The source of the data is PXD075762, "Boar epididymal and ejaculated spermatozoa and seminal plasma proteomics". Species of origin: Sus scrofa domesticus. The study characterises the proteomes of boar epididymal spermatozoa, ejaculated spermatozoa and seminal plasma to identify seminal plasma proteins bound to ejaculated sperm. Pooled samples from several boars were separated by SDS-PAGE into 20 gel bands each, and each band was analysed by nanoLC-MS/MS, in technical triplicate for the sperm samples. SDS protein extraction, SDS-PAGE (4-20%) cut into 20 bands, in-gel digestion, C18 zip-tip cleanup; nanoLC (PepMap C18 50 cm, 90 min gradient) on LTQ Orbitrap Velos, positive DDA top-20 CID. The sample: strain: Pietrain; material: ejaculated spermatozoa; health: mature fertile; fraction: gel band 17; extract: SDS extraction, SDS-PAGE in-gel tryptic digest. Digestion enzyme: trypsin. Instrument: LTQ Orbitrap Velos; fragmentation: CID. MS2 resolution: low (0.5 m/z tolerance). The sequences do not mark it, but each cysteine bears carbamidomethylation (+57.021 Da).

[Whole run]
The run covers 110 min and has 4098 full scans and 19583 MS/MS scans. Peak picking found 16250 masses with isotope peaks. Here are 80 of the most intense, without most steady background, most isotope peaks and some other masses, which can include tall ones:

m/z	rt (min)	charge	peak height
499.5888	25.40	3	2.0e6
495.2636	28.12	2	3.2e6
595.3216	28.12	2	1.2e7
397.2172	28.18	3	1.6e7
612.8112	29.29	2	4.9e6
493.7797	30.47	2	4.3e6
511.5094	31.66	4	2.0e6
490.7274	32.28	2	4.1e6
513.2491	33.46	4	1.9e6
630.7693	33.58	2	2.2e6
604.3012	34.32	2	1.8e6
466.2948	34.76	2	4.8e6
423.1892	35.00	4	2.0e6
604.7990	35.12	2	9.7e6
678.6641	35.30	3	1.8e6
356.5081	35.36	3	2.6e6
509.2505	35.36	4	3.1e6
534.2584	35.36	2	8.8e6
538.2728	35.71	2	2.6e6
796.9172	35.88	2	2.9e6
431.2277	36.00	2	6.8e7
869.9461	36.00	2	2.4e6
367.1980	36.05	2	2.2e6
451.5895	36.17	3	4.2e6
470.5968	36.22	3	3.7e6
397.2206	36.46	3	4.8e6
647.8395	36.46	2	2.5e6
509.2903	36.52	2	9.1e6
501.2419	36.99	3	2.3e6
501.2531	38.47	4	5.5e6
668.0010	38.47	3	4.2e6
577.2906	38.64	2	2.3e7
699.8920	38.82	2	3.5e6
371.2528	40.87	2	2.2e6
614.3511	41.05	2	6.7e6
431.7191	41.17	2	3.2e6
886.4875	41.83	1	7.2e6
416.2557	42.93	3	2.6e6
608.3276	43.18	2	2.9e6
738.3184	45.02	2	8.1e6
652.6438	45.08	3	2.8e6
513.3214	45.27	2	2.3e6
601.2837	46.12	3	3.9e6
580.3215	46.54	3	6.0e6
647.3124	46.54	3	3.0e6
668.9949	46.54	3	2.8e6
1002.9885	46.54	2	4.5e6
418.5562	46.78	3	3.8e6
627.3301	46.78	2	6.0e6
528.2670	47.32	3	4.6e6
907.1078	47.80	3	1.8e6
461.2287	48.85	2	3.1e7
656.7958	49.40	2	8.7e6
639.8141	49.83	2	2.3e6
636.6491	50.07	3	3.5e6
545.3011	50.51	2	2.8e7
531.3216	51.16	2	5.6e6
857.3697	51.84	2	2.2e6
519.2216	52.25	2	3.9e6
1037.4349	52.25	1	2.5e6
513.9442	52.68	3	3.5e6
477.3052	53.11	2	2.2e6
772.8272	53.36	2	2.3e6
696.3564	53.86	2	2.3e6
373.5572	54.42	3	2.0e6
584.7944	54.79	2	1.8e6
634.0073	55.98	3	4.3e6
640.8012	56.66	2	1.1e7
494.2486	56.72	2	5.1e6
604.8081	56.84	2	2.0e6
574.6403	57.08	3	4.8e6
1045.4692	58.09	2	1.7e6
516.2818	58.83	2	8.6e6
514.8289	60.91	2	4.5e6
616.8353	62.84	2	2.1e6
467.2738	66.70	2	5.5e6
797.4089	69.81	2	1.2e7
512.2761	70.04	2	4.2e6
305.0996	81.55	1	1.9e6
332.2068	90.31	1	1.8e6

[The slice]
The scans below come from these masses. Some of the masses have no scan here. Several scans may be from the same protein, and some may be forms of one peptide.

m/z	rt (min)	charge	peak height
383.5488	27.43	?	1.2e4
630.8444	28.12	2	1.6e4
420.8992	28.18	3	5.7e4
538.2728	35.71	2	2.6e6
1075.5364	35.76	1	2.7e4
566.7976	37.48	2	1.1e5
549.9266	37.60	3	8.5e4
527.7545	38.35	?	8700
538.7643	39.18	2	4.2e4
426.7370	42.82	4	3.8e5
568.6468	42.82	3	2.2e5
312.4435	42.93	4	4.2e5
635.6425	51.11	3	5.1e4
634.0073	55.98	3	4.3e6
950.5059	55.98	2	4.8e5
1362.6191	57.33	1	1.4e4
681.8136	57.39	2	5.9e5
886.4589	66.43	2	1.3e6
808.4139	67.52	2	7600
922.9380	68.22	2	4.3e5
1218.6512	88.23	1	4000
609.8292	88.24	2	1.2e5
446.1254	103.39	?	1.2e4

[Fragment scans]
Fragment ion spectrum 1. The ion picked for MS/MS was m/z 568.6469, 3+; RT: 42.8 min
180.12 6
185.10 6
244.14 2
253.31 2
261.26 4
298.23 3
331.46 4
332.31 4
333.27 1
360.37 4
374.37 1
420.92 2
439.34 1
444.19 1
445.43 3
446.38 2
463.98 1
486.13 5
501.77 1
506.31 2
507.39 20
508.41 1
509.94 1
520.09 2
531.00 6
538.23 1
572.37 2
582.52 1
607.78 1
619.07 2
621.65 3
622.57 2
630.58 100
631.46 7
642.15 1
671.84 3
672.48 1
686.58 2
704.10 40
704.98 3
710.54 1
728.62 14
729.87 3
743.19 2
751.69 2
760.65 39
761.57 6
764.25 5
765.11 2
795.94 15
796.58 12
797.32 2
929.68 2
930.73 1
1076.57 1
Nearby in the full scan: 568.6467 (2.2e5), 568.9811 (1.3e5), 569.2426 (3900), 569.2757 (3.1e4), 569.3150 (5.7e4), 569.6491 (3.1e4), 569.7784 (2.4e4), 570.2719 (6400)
Best hit: IALM[+15.9949]PLFQAEKDRR
Reliability: 0.99
Peaks accounted for: b2 185.10; b3 298.23; y2 331.46; b4 445.43; y12+++ 507.39; y10++ 630.58; y5-NH3 686.58; y11++ 704.10; y12-H2O++ 751.69; y12++ 760.65; y13++ 795.94

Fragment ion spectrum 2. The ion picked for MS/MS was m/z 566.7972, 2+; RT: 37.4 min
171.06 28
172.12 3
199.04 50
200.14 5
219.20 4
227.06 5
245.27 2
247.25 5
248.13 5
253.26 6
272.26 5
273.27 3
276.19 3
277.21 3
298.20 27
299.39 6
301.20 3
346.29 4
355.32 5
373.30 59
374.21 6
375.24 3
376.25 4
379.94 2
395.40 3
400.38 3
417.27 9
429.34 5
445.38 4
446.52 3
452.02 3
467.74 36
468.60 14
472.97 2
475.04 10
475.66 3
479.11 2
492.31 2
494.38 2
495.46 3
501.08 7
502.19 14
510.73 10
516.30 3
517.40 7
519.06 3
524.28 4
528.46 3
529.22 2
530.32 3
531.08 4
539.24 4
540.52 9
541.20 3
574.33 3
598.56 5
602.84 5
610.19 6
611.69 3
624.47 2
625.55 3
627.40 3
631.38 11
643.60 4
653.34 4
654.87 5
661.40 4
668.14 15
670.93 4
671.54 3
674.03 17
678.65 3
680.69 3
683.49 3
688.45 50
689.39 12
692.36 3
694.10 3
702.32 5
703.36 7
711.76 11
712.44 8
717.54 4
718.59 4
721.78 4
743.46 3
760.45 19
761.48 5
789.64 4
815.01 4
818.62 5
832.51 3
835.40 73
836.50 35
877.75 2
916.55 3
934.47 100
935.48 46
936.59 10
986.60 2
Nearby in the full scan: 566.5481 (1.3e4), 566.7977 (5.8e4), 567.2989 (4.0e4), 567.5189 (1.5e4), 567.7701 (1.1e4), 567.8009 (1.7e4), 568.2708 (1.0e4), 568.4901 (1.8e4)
Best hit: VVVFEGEPEK
Reliability: 0.99
Peaks accounted for: a2 171.06; b2 199.04; y2 276.19; b3 298.20; y3 373.30; y3 isotope 374.21; a4 417.27; b4 445.38; y8++ 467.74; y4 502.19; b5 574.33; b6 631.38; y6 688.45; y6 isotope 689.39; b7 760.45; b7 isotope 761.48; y7 835.40; y7 isotope 836.50; y8 934.47; y8 isotope 935.48; b9 986.60

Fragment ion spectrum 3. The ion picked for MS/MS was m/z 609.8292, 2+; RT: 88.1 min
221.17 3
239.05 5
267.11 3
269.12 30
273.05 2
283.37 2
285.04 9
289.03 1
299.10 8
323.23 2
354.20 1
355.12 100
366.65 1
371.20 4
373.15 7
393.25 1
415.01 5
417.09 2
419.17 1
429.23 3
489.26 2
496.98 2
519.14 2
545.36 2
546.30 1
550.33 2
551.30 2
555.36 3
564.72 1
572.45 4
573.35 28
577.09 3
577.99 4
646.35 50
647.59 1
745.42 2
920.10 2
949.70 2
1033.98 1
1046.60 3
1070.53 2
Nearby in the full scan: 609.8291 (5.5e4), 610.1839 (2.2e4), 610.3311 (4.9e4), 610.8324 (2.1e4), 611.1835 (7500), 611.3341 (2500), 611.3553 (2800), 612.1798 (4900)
Best hit: GVLFGVPGAFTPG
Reliability: 0.85
Other candidates: another sequence or form (prob. 0.15)
Peaks accounted for: b6-H2O 555.36; b6 573.35; y7 646.35; b11 1046.60

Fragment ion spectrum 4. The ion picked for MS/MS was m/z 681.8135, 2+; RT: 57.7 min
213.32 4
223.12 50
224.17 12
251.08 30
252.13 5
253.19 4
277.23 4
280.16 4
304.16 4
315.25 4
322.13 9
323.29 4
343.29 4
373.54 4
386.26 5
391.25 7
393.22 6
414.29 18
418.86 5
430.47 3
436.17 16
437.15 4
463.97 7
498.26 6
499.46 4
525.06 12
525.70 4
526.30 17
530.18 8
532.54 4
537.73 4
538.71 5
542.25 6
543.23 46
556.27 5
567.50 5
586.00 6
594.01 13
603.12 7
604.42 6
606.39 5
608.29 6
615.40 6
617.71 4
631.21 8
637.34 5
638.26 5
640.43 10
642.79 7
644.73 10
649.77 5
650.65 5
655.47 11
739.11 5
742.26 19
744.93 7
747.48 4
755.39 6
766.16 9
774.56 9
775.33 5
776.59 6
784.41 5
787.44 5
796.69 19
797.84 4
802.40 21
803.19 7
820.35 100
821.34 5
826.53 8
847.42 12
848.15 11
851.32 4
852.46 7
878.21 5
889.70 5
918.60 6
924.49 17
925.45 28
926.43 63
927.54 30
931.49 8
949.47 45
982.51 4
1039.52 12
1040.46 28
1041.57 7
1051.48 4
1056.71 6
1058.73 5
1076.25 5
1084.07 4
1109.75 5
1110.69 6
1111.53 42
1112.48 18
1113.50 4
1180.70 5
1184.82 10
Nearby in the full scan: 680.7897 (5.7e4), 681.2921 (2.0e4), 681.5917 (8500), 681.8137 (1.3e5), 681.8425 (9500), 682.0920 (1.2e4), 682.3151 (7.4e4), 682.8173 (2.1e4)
Best hit: SLNVEPDGTGLTC
Reliability: 0.99
Peaks accounted for: y2 280.16; b3 315.25; a4 386.26; y3 393.22; b4 414.29; b5-NH3 526.30; b5 543.23; y6 608.29; b6 640.43; b7 755.39; y8-H2O 802.40; y8 820.35; y8 isotope 821.34; y9-H2O 931.49; y9 949.47; b12 1184.82

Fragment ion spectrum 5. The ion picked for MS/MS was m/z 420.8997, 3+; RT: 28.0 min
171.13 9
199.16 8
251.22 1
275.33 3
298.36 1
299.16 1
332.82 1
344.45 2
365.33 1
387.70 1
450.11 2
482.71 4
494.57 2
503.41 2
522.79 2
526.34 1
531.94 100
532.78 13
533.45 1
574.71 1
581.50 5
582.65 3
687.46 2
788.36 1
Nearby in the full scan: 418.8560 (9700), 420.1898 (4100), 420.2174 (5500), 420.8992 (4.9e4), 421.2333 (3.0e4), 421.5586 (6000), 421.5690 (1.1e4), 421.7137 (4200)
Best hit: VVVFEGEPEKK
Reliability: 0.99
Peaks accounted for: a2 171.13; b2 199.16; y2 275.33; y8++ 482.71; y9++ 531.94; y10++ 581.50

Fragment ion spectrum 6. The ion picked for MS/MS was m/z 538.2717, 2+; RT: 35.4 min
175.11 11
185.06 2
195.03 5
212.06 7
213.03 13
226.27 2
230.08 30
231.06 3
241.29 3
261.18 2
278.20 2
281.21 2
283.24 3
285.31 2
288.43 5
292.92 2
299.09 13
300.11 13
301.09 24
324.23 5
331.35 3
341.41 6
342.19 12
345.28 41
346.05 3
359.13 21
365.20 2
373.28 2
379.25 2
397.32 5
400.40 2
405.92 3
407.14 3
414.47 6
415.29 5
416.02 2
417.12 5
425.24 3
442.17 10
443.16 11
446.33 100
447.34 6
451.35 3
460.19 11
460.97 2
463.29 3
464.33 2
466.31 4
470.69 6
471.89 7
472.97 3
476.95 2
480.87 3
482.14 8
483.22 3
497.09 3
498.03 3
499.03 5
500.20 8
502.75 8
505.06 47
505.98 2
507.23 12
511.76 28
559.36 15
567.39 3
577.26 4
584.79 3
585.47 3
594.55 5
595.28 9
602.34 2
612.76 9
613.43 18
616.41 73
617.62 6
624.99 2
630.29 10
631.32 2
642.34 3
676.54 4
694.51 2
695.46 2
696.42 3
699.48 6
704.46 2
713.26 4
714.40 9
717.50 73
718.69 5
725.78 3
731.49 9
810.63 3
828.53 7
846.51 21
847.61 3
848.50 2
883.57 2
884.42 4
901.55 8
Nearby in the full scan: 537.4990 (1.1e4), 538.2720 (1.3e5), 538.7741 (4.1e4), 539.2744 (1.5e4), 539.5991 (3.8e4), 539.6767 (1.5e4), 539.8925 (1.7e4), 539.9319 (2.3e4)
Best hit: DNETGITGIR
Reliability: 0.99
Peaks accounted for: y1 175.11; b2-H2O 212.06; b2-NH3 213.03; b2 230.08; b3-NH3 342.19; y3 345.28; b3 359.13; b4-H2O 442.17; b4-NH3 443.16; y4 446.33; y4 isotope 447.34; b4 460.19; b5-NH3 500.20; y5 559.36; y6 616.41; b6 630.29; b6 isotope 631.32; y7-H2O 699.48; b7-NH3 714.40; y7 717.50; y7 isotope 718.69; b7 731.49; y8-H2O 828.53; y8 846.51; y8 isotope 847.61; b9-NH3 884.42; b9 901.55

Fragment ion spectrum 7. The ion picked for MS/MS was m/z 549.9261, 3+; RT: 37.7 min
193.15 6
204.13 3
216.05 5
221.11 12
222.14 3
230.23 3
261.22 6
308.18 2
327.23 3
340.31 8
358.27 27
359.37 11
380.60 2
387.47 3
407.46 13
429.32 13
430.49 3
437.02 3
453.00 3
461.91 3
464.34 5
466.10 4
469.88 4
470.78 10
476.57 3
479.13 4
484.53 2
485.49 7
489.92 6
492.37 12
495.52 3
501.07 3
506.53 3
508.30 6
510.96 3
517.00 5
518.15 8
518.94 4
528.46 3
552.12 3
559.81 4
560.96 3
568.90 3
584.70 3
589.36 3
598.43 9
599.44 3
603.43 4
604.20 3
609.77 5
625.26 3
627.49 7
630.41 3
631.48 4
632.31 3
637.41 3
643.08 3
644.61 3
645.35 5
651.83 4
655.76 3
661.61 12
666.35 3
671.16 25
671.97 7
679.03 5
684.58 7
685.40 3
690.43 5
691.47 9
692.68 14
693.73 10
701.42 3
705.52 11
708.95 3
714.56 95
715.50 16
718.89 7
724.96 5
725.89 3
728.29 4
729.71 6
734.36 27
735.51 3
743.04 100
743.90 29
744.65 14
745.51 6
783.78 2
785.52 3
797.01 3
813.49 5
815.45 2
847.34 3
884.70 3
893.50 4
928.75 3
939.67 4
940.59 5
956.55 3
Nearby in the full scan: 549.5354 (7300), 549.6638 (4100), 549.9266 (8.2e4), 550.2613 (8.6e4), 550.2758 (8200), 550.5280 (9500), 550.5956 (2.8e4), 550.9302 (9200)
Best hit: YGSSW[+31.9898]SEKYGIPGGK
Reliability: 0.90
Peaks accounted for: b2 221.11; y3 261.22; b3 308.18; y4 358.27; y6 528.46; y12++ 671.16; y7 691.47; y13-H2O++ 705.52; y13++ 714.56; y14++ 743.04

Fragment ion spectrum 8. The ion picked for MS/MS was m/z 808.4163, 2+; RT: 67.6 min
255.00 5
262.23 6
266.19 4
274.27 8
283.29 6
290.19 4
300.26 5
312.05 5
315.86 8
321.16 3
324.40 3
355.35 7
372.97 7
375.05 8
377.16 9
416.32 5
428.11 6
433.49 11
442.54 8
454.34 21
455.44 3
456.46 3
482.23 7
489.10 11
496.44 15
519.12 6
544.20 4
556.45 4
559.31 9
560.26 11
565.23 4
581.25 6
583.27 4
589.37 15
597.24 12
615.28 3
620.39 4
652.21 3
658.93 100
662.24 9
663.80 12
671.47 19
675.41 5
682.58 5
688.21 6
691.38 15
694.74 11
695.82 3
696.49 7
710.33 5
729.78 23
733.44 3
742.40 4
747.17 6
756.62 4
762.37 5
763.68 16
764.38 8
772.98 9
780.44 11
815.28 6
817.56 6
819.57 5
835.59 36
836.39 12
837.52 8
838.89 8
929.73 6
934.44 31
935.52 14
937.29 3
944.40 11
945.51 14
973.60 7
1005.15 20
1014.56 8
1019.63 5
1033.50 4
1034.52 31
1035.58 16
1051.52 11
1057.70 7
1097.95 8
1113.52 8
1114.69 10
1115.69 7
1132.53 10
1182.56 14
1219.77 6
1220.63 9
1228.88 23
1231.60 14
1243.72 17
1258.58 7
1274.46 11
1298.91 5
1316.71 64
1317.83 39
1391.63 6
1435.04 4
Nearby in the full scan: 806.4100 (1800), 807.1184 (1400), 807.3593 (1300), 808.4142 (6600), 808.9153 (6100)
Compared with scan 2, the neutral mass is about 483.24 Da heavier. Shared peaks include scan 2's y6, y7 and y8. Moved by the same mass: that scan's b2 to 682.58 (b7 here), b5 to 1057.70 (b10 here), b6 to 1114.69 (b11 here), b7 to 1243.72 (b12 here).
Best hit: DAIPSVVVFEGEPEK
Reliability: 0.99
Peaks accounted for: b3 300.26; y5 559.31; b6-H2O 565.23; b6 583.27; y12++ 658.93; b7 682.58; y6 688.21; y7-H2O 817.56; y7 835.59; y8 934.44; y8 isotope 935.52; y9 1033.50; b10 1057.70; b11 1114.69; y10 1132.53; y11 1219.77; b12 1243.72; y12 1316.71; y12 isotope 1317.83

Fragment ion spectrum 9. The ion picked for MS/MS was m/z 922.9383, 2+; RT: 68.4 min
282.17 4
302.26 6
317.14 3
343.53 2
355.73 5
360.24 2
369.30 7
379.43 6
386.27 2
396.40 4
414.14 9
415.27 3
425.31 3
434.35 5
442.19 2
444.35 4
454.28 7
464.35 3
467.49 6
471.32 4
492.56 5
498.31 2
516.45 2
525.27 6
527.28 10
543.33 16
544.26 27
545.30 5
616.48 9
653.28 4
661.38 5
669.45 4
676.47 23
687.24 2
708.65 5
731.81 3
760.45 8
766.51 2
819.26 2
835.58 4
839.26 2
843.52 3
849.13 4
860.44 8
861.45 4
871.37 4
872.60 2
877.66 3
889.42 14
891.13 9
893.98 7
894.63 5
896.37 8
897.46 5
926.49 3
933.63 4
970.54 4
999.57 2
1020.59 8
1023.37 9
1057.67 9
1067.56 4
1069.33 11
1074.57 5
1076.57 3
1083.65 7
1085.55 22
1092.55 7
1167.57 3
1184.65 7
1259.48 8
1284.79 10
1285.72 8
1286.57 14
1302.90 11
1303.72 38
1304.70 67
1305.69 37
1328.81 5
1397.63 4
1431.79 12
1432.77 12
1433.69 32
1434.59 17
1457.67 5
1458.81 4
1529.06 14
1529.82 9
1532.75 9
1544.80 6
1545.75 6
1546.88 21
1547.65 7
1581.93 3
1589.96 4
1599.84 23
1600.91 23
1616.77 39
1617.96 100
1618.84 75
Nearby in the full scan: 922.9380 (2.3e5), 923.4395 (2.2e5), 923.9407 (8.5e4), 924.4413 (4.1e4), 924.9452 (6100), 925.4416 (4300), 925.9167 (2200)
Best hit: not identified

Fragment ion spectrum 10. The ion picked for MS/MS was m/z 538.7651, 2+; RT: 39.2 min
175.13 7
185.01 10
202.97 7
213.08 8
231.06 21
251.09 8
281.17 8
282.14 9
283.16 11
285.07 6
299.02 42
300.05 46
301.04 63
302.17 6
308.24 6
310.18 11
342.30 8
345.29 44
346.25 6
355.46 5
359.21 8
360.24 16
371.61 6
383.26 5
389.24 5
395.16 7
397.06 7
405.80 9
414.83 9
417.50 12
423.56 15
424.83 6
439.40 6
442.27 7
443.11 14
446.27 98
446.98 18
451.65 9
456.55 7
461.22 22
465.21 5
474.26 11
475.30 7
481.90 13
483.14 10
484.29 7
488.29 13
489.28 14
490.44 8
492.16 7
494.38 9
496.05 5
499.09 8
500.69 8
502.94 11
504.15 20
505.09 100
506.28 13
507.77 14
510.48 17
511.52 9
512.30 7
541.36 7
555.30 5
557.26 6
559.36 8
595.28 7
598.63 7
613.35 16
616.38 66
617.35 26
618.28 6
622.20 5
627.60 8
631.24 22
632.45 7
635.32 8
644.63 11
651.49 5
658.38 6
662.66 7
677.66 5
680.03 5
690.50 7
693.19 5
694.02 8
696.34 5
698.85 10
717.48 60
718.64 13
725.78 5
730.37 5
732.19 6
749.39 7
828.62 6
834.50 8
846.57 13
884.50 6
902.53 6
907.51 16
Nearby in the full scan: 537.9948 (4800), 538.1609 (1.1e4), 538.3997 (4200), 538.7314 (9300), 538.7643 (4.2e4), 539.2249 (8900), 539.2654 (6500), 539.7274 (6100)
Against scan 6, the neutral mass is about 0.99 Da heavier. Recurring here: that scan's y1, y3, y4, y5, y6, y7 and y8.
Best hit: DN[+0.9840]ETGITGIR
Reliability: 0.95
Peaks accounted for: y1 175.13; b2-H2O 213.08; b2 231.06; y3 345.29; b3 360.24; b4-H2O 443.11; y4 446.27; b4 461.22; y5-H2O 541.36; y5 559.36; b6-H2O 613.35; y6 616.38; y6 isotope 617.35; b6 631.24; y7 717.48; y7 isotope 718.64; y8 846.57; b9-H2O 884.50; b9 902.53

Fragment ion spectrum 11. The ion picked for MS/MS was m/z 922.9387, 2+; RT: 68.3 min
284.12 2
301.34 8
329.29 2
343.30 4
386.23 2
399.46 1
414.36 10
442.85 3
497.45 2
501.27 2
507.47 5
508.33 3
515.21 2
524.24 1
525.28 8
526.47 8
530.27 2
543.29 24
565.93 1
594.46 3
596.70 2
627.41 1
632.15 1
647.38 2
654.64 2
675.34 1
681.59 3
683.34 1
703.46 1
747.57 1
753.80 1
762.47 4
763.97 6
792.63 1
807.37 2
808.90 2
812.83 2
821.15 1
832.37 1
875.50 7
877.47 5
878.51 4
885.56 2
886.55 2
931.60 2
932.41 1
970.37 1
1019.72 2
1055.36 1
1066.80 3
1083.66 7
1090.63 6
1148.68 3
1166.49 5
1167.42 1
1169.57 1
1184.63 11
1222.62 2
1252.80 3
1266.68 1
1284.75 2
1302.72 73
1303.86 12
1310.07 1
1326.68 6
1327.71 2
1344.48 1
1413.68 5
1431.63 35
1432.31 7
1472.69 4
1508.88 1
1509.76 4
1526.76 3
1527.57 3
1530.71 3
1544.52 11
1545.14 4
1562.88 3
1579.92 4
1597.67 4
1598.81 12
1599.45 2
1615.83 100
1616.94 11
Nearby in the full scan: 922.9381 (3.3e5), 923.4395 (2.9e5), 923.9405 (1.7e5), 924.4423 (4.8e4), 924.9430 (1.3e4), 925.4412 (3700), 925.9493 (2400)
Compared with scan 4, this peptide measures about 482.25 Da heavier. Recurring here: that scan's b5 and b12. Moved by the same mass: scan 4's y2 to 762.47 (y7 here), y3 to 875.50 (y8 here), y6 to 1090.63 (y11 here), y8 to 1302.72 (y13 here), y9 to 1431.63 (y14 here).
Best hit: SLNVEPDGTGLTCSLAPN
Reliability: 0.99
Peaks accounted for: y3 301.34; y4 or b4 414.36; y5 501.27; b5-H2O 525.28; b5 543.29; y7 762.47; y8 875.50; b11 1083.66; y11 1090.63; b12 1184.63; y13 1302.72; y13 isotope 1303.86; b13-H2O 1326.68; y14 1431.63; b15-H2O 1526.76; y15 1530.71; b16-NH3 1598.81; b16 1615.83; b16 isotope 1616.94

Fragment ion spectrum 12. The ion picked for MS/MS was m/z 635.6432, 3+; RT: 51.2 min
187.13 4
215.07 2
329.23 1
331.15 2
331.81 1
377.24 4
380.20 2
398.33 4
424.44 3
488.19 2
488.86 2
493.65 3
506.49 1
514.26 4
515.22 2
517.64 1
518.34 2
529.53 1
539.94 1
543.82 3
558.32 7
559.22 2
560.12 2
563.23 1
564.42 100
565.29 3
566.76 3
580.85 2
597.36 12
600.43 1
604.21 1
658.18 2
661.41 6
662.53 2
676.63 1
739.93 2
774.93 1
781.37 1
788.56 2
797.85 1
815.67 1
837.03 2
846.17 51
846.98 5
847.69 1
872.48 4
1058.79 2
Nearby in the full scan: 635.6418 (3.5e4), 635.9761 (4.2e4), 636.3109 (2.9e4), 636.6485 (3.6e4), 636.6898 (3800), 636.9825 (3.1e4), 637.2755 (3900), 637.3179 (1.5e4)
Best hit: DVPDW[+31.9898]KVGESVFHTTR
Reliability: 0.85
Other candidates: another sequence or form (prob. 0.15)
Peaks accounted for: a2 187.13; b2 215.07; y5++ 331.15; y3 377.24; y7++ 424.44; y12+++ 493.65; y4 514.26; y14+++ or b10-H2O++ 564.42; y10++ 566.76; y15+++ 597.36; y5 661.41; y5 isotope 662.53; y12++ 739.93; y14-H2O++ 837.03; y14++ 846.17; b7 872.48

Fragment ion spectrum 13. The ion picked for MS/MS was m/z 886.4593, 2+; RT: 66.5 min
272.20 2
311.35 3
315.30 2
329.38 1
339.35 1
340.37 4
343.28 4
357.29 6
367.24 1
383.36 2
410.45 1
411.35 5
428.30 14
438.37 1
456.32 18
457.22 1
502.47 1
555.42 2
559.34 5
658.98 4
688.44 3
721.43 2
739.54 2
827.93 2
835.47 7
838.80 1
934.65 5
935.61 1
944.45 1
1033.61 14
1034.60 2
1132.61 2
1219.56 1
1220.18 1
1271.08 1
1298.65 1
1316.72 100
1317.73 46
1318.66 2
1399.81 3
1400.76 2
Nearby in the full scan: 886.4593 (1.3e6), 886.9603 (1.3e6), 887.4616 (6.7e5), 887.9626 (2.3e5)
Against scan 8, this peptide measures about 156.09 Da heavier. Recurring here: scan 8's y5, y6, y7, y8, y9, y12 and y12++. Shifted by that mass: scan 8's b3 to 456.32 (b5 here), b6 to 739.54 (b8 here), b12 to 1399.81 (b14 here).
Best hit: VGDAIPSVVVFEGEPEK
Reliability: 0.99
Peaks accounted for: b3 272.20; b4 343.28; a5 428.30; b5-H2O 438.37; b5 456.32; b5 isotope 457.22; y5 559.34; y12++ 658.98; y6 688.44; b8-H2O 721.43; b8 739.54; y7 835.47; y8 934.65; y8 isotope 935.61; y9 1033.61; y9 isotope 1034.60; y12 1316.72; y12 isotope 1317.73; b14 1399.81; b14 isotope 1400.76

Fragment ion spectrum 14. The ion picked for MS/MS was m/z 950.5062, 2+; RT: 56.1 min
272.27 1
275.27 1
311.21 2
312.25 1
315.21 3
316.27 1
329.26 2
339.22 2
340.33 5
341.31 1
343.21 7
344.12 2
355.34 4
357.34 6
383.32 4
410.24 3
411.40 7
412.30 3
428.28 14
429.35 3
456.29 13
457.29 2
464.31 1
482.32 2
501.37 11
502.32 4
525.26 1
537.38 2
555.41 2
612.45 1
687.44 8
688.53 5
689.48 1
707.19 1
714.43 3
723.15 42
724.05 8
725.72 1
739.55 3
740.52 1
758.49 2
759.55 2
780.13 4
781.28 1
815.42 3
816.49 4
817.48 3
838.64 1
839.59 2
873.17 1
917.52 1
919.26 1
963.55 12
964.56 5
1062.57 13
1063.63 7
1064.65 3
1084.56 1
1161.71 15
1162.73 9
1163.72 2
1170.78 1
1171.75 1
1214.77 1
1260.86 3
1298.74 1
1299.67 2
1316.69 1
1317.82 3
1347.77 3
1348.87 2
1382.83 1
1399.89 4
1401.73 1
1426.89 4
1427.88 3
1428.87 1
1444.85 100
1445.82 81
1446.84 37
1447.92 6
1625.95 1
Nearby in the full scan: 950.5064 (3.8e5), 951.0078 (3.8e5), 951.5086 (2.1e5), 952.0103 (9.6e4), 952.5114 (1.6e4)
Compared with scan 13, this peptide measures about 128.09 Da heavier. Recurring here: that scan's b4, b5, b8 and b14. Moved by the same mass: scan 13's y5 to 687.44 (y6 here), y6 to 816.49 (y7 here), y7 to 963.55 (y8 here), y8 to 1062.57 (y9 here), y9 to 1161.71 (y10 here).
Best hit: VGDAIPSVVVFEGEPEKK
Reliability: 0.99
Peaks accounted for: y2 275.27; a4 315.21; b4 343.21; a5 428.28; b5 456.29; b5 isotope 457.29; y4 501.37; y4 isotope 502.32; y6 687.44; y6 isotope 688.53; y13++ 723.15; b8 739.55; b8 isotope 740.52; y7 816.49; y8 963.55; y8 isotope 964.56; y9 1062.57; y9 isotope 1063.63; y10 1161.71; y10 isotope 1162.73; y11 1260.86; y12 1347.77; y12 isotope 1348.87; b14 1399.89; y13-H2O 1426.89; y13 1444.85; y13 isotope 1445.82

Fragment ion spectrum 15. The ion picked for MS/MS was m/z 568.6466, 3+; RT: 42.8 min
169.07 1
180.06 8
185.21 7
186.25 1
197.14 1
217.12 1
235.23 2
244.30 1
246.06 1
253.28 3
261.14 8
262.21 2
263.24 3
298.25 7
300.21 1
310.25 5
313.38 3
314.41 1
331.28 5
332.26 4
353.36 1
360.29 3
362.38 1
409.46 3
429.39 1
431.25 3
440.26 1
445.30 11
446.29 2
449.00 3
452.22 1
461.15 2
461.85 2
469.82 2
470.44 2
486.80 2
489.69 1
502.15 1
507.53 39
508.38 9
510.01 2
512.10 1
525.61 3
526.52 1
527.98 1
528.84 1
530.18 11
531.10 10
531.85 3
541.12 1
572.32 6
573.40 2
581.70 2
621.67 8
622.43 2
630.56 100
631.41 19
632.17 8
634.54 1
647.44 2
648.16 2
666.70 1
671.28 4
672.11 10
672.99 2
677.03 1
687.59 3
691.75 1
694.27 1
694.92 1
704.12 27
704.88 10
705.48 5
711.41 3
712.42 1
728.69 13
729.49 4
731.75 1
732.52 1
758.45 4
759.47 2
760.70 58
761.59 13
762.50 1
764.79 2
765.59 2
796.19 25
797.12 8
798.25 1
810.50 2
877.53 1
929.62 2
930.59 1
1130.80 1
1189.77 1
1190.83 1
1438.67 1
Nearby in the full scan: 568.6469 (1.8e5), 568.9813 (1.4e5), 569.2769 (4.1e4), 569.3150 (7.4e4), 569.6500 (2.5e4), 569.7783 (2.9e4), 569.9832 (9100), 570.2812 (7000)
Same precursor as scan 1 and at about the same time. Shared peaks include scan 1's b3, b4, y2, y10++, y11++, y12++, y12+++ and y13++.
Best hit: IALM[+15.9949]PLFQAEKDRR
Reliability: 0.98
Peaks accounted for: b2 185.21; b3 298.25; y2-H2O 313.38; y2 331.28; b4 445.30; y11+++ 469.82; y12+++ 507.53; y10++ 630.56; b12++ 687.59; y11++ 704.12; y12++ 760.70; b13++ 765.59; y13++ 796.19

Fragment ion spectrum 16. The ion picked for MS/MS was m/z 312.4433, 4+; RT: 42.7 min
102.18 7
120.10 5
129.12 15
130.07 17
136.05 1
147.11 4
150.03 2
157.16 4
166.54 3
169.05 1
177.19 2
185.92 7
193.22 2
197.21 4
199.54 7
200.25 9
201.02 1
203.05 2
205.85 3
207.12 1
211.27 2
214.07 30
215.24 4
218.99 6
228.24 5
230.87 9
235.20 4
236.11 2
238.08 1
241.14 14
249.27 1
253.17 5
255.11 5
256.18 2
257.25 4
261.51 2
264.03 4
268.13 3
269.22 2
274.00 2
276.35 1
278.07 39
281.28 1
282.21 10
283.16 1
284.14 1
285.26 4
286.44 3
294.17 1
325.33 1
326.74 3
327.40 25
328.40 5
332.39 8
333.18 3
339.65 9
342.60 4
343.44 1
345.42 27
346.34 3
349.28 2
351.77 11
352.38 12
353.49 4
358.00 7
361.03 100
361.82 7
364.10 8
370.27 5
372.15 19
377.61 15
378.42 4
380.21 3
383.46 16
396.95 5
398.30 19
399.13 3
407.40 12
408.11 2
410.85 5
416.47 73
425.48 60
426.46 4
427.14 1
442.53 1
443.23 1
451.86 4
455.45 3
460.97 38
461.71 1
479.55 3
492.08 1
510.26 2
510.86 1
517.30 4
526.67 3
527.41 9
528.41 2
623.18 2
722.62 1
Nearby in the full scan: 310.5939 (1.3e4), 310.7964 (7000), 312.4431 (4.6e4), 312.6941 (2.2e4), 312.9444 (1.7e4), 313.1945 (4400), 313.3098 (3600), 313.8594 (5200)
Best hit: VNLAELFKGKK
Reliability: 0.99
Peaks accounted for: imm. F 120.10; b2-NH3 197.21; y4++ 230.87; y6+++ 241.14; b3 327.40; y3 332.39; y9+++ 345.42; y6++ 361.03; y10+++ 383.46; b4 398.30; b4 isotope 399.13; y7-H2O++ 416.47; y7++ 425.48; y8++ 460.97; b5 527.41; b5 isotope 528.41

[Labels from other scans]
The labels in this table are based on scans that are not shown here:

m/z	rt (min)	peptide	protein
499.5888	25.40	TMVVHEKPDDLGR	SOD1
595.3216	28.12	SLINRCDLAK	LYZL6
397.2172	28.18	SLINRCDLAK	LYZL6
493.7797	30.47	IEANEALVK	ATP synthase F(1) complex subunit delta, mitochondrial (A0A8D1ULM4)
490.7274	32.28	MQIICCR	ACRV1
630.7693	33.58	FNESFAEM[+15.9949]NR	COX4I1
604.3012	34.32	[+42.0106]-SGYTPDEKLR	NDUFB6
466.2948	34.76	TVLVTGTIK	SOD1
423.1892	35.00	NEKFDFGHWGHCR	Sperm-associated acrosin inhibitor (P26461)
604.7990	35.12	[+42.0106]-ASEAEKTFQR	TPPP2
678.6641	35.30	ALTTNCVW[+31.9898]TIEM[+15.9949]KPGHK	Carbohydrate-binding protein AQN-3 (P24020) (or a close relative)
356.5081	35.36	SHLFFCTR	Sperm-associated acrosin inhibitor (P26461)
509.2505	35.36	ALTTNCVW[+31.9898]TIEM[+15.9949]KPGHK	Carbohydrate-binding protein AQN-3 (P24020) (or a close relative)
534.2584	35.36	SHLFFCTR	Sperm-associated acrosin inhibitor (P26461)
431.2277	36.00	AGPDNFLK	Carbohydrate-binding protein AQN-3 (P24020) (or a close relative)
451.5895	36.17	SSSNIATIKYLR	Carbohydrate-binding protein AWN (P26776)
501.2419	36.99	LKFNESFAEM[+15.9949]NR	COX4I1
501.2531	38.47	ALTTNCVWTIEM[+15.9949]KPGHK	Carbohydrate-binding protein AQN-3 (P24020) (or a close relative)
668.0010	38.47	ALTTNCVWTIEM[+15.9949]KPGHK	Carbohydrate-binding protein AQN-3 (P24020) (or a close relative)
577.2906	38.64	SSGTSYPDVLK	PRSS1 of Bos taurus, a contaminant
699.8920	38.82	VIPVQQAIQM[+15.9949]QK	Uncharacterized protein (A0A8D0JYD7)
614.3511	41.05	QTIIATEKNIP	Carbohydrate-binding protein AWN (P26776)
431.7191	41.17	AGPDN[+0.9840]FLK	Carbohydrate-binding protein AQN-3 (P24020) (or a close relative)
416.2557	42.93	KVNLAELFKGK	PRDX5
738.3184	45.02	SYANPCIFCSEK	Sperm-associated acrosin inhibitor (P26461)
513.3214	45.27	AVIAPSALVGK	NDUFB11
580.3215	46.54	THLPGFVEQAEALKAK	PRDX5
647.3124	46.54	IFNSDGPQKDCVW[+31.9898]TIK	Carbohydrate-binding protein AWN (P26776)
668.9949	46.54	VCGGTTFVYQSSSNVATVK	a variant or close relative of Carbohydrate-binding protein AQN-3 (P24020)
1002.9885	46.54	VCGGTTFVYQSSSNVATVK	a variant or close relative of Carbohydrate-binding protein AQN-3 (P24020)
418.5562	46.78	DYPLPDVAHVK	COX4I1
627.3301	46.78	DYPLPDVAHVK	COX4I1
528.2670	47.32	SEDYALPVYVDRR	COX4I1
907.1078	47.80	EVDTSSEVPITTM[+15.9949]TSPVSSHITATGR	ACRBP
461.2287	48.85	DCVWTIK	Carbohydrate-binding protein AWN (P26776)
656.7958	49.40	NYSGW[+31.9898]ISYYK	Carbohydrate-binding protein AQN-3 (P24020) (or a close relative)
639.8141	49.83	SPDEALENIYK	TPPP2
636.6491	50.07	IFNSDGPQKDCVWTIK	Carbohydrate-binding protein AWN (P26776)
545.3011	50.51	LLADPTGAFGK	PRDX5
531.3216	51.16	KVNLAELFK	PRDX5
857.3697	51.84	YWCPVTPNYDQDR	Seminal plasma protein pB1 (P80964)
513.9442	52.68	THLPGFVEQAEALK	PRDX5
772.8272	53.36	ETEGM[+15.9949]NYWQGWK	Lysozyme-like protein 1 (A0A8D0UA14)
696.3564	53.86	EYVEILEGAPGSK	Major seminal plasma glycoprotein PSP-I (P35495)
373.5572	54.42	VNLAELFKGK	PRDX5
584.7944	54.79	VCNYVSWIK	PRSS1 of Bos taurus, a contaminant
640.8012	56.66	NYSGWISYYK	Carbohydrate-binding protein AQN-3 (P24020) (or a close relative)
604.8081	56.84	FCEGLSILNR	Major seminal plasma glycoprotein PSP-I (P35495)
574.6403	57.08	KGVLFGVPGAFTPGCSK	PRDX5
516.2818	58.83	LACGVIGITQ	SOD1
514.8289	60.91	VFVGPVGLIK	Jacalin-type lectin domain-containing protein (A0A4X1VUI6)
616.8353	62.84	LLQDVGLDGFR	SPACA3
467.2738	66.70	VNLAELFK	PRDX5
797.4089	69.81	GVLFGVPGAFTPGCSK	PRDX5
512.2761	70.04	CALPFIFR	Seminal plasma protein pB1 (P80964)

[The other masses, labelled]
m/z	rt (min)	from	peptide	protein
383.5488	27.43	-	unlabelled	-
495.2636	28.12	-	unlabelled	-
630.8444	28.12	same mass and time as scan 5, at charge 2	VVVFEGEPEKK	PRDX5
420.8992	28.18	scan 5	VVVFEGEPEKK	PRDX5
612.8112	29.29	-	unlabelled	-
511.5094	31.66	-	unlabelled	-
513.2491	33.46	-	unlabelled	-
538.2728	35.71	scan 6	DNETGITGIR	Jacalin-type lectin domain-containing protein (A0A4X1VUI6)
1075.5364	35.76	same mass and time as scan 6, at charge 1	DNETGITGIR	Jacalin-type lectin domain-containing protein (A0A4X1VUI6)
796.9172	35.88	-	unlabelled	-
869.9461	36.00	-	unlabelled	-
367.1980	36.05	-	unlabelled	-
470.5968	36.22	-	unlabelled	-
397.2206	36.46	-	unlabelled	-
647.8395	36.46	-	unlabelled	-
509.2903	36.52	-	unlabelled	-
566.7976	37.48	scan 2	VVVFEGEPEK	PRDX5
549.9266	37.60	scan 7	YGSSW[+31.9898]SEKYGIPGGK	Jacalin-type lectin domain-containing protein (A0A4X1VUI6)
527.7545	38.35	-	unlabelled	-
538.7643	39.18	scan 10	DN[+0.9840]ETGITGIR	Jacalin-type lectin domain-containing protein (A0A4X1VUI6)
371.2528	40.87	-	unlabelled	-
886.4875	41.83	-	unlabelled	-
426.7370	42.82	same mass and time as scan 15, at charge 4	IALM[+15.9949]PLFQAEKDRR	NADH dehydrogenase [ubiquinone] 1 alpha subcomplex subunit 13 (A0A4X1U4M8)
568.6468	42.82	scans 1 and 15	IALM[+15.9949]PLFQAEKDRR	NADH dehydrogenase [ubiquinone] 1 alpha subcomplex subunit 13 (A0A4X1U4M8)
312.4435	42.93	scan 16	VNLAELFKGKK	PRDX5
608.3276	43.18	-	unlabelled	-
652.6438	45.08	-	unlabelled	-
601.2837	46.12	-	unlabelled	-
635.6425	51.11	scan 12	DVPDW[+31.9898]KVGESVFHTTR	NADH dehydrogenase [ubiquinone] 1 alpha subcomplex subunit 13 (A0A4X1U4M8)
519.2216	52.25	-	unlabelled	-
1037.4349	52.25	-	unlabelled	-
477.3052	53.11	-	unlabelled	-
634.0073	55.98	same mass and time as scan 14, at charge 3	VGDAIPSVVVFEGEPEKK	PRDX5
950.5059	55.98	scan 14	VGDAIPSVVVFEGEPEKK	PRDX5
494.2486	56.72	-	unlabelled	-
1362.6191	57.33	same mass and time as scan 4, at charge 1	SLNVEPDGTGLTC	PRDX5
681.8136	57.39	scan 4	SLNVEPDGTGLTC	PRDX5
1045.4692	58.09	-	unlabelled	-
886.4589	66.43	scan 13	VGDAIPSVVVFEGEPEK	PRDX5
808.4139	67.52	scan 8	DAIPSVVVFEGEPEK	PRDX5
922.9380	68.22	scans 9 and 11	SLNVEPDGTGLTCSLAPN	PRDX5
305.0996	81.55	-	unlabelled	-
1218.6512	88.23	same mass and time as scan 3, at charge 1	GVLFGVPGAFTPG	PRDX5
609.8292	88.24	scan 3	GVLFGVPGAFTPG	PRDX5
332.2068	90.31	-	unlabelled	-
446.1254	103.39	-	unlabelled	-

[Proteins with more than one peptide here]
- Scans 1, 12 and 15: 2 peptides of NADH dehydrogenase [ubiquinone] 1 alpha subcomplex subunit 13 (A0A4X1U4M8). These scans cover residues 84-97 and 115-130 of its 159 residues.
- Scans 2, 3, 4, 5, 8, 11, 13, 14 and 16: 9 peptides of Peroxiredoxin-5 (PRDX5, A0A8D1M4N8). These scans cover residues 6-47 and 140-157 of its 162 residues.
- Scans 6, 7 and 10: 2 peptides of Jacalin-type lectin domain-containing protein (A0A4X1VUI6). These scans cover residues 142-151 and 167-181 of its 274 residues.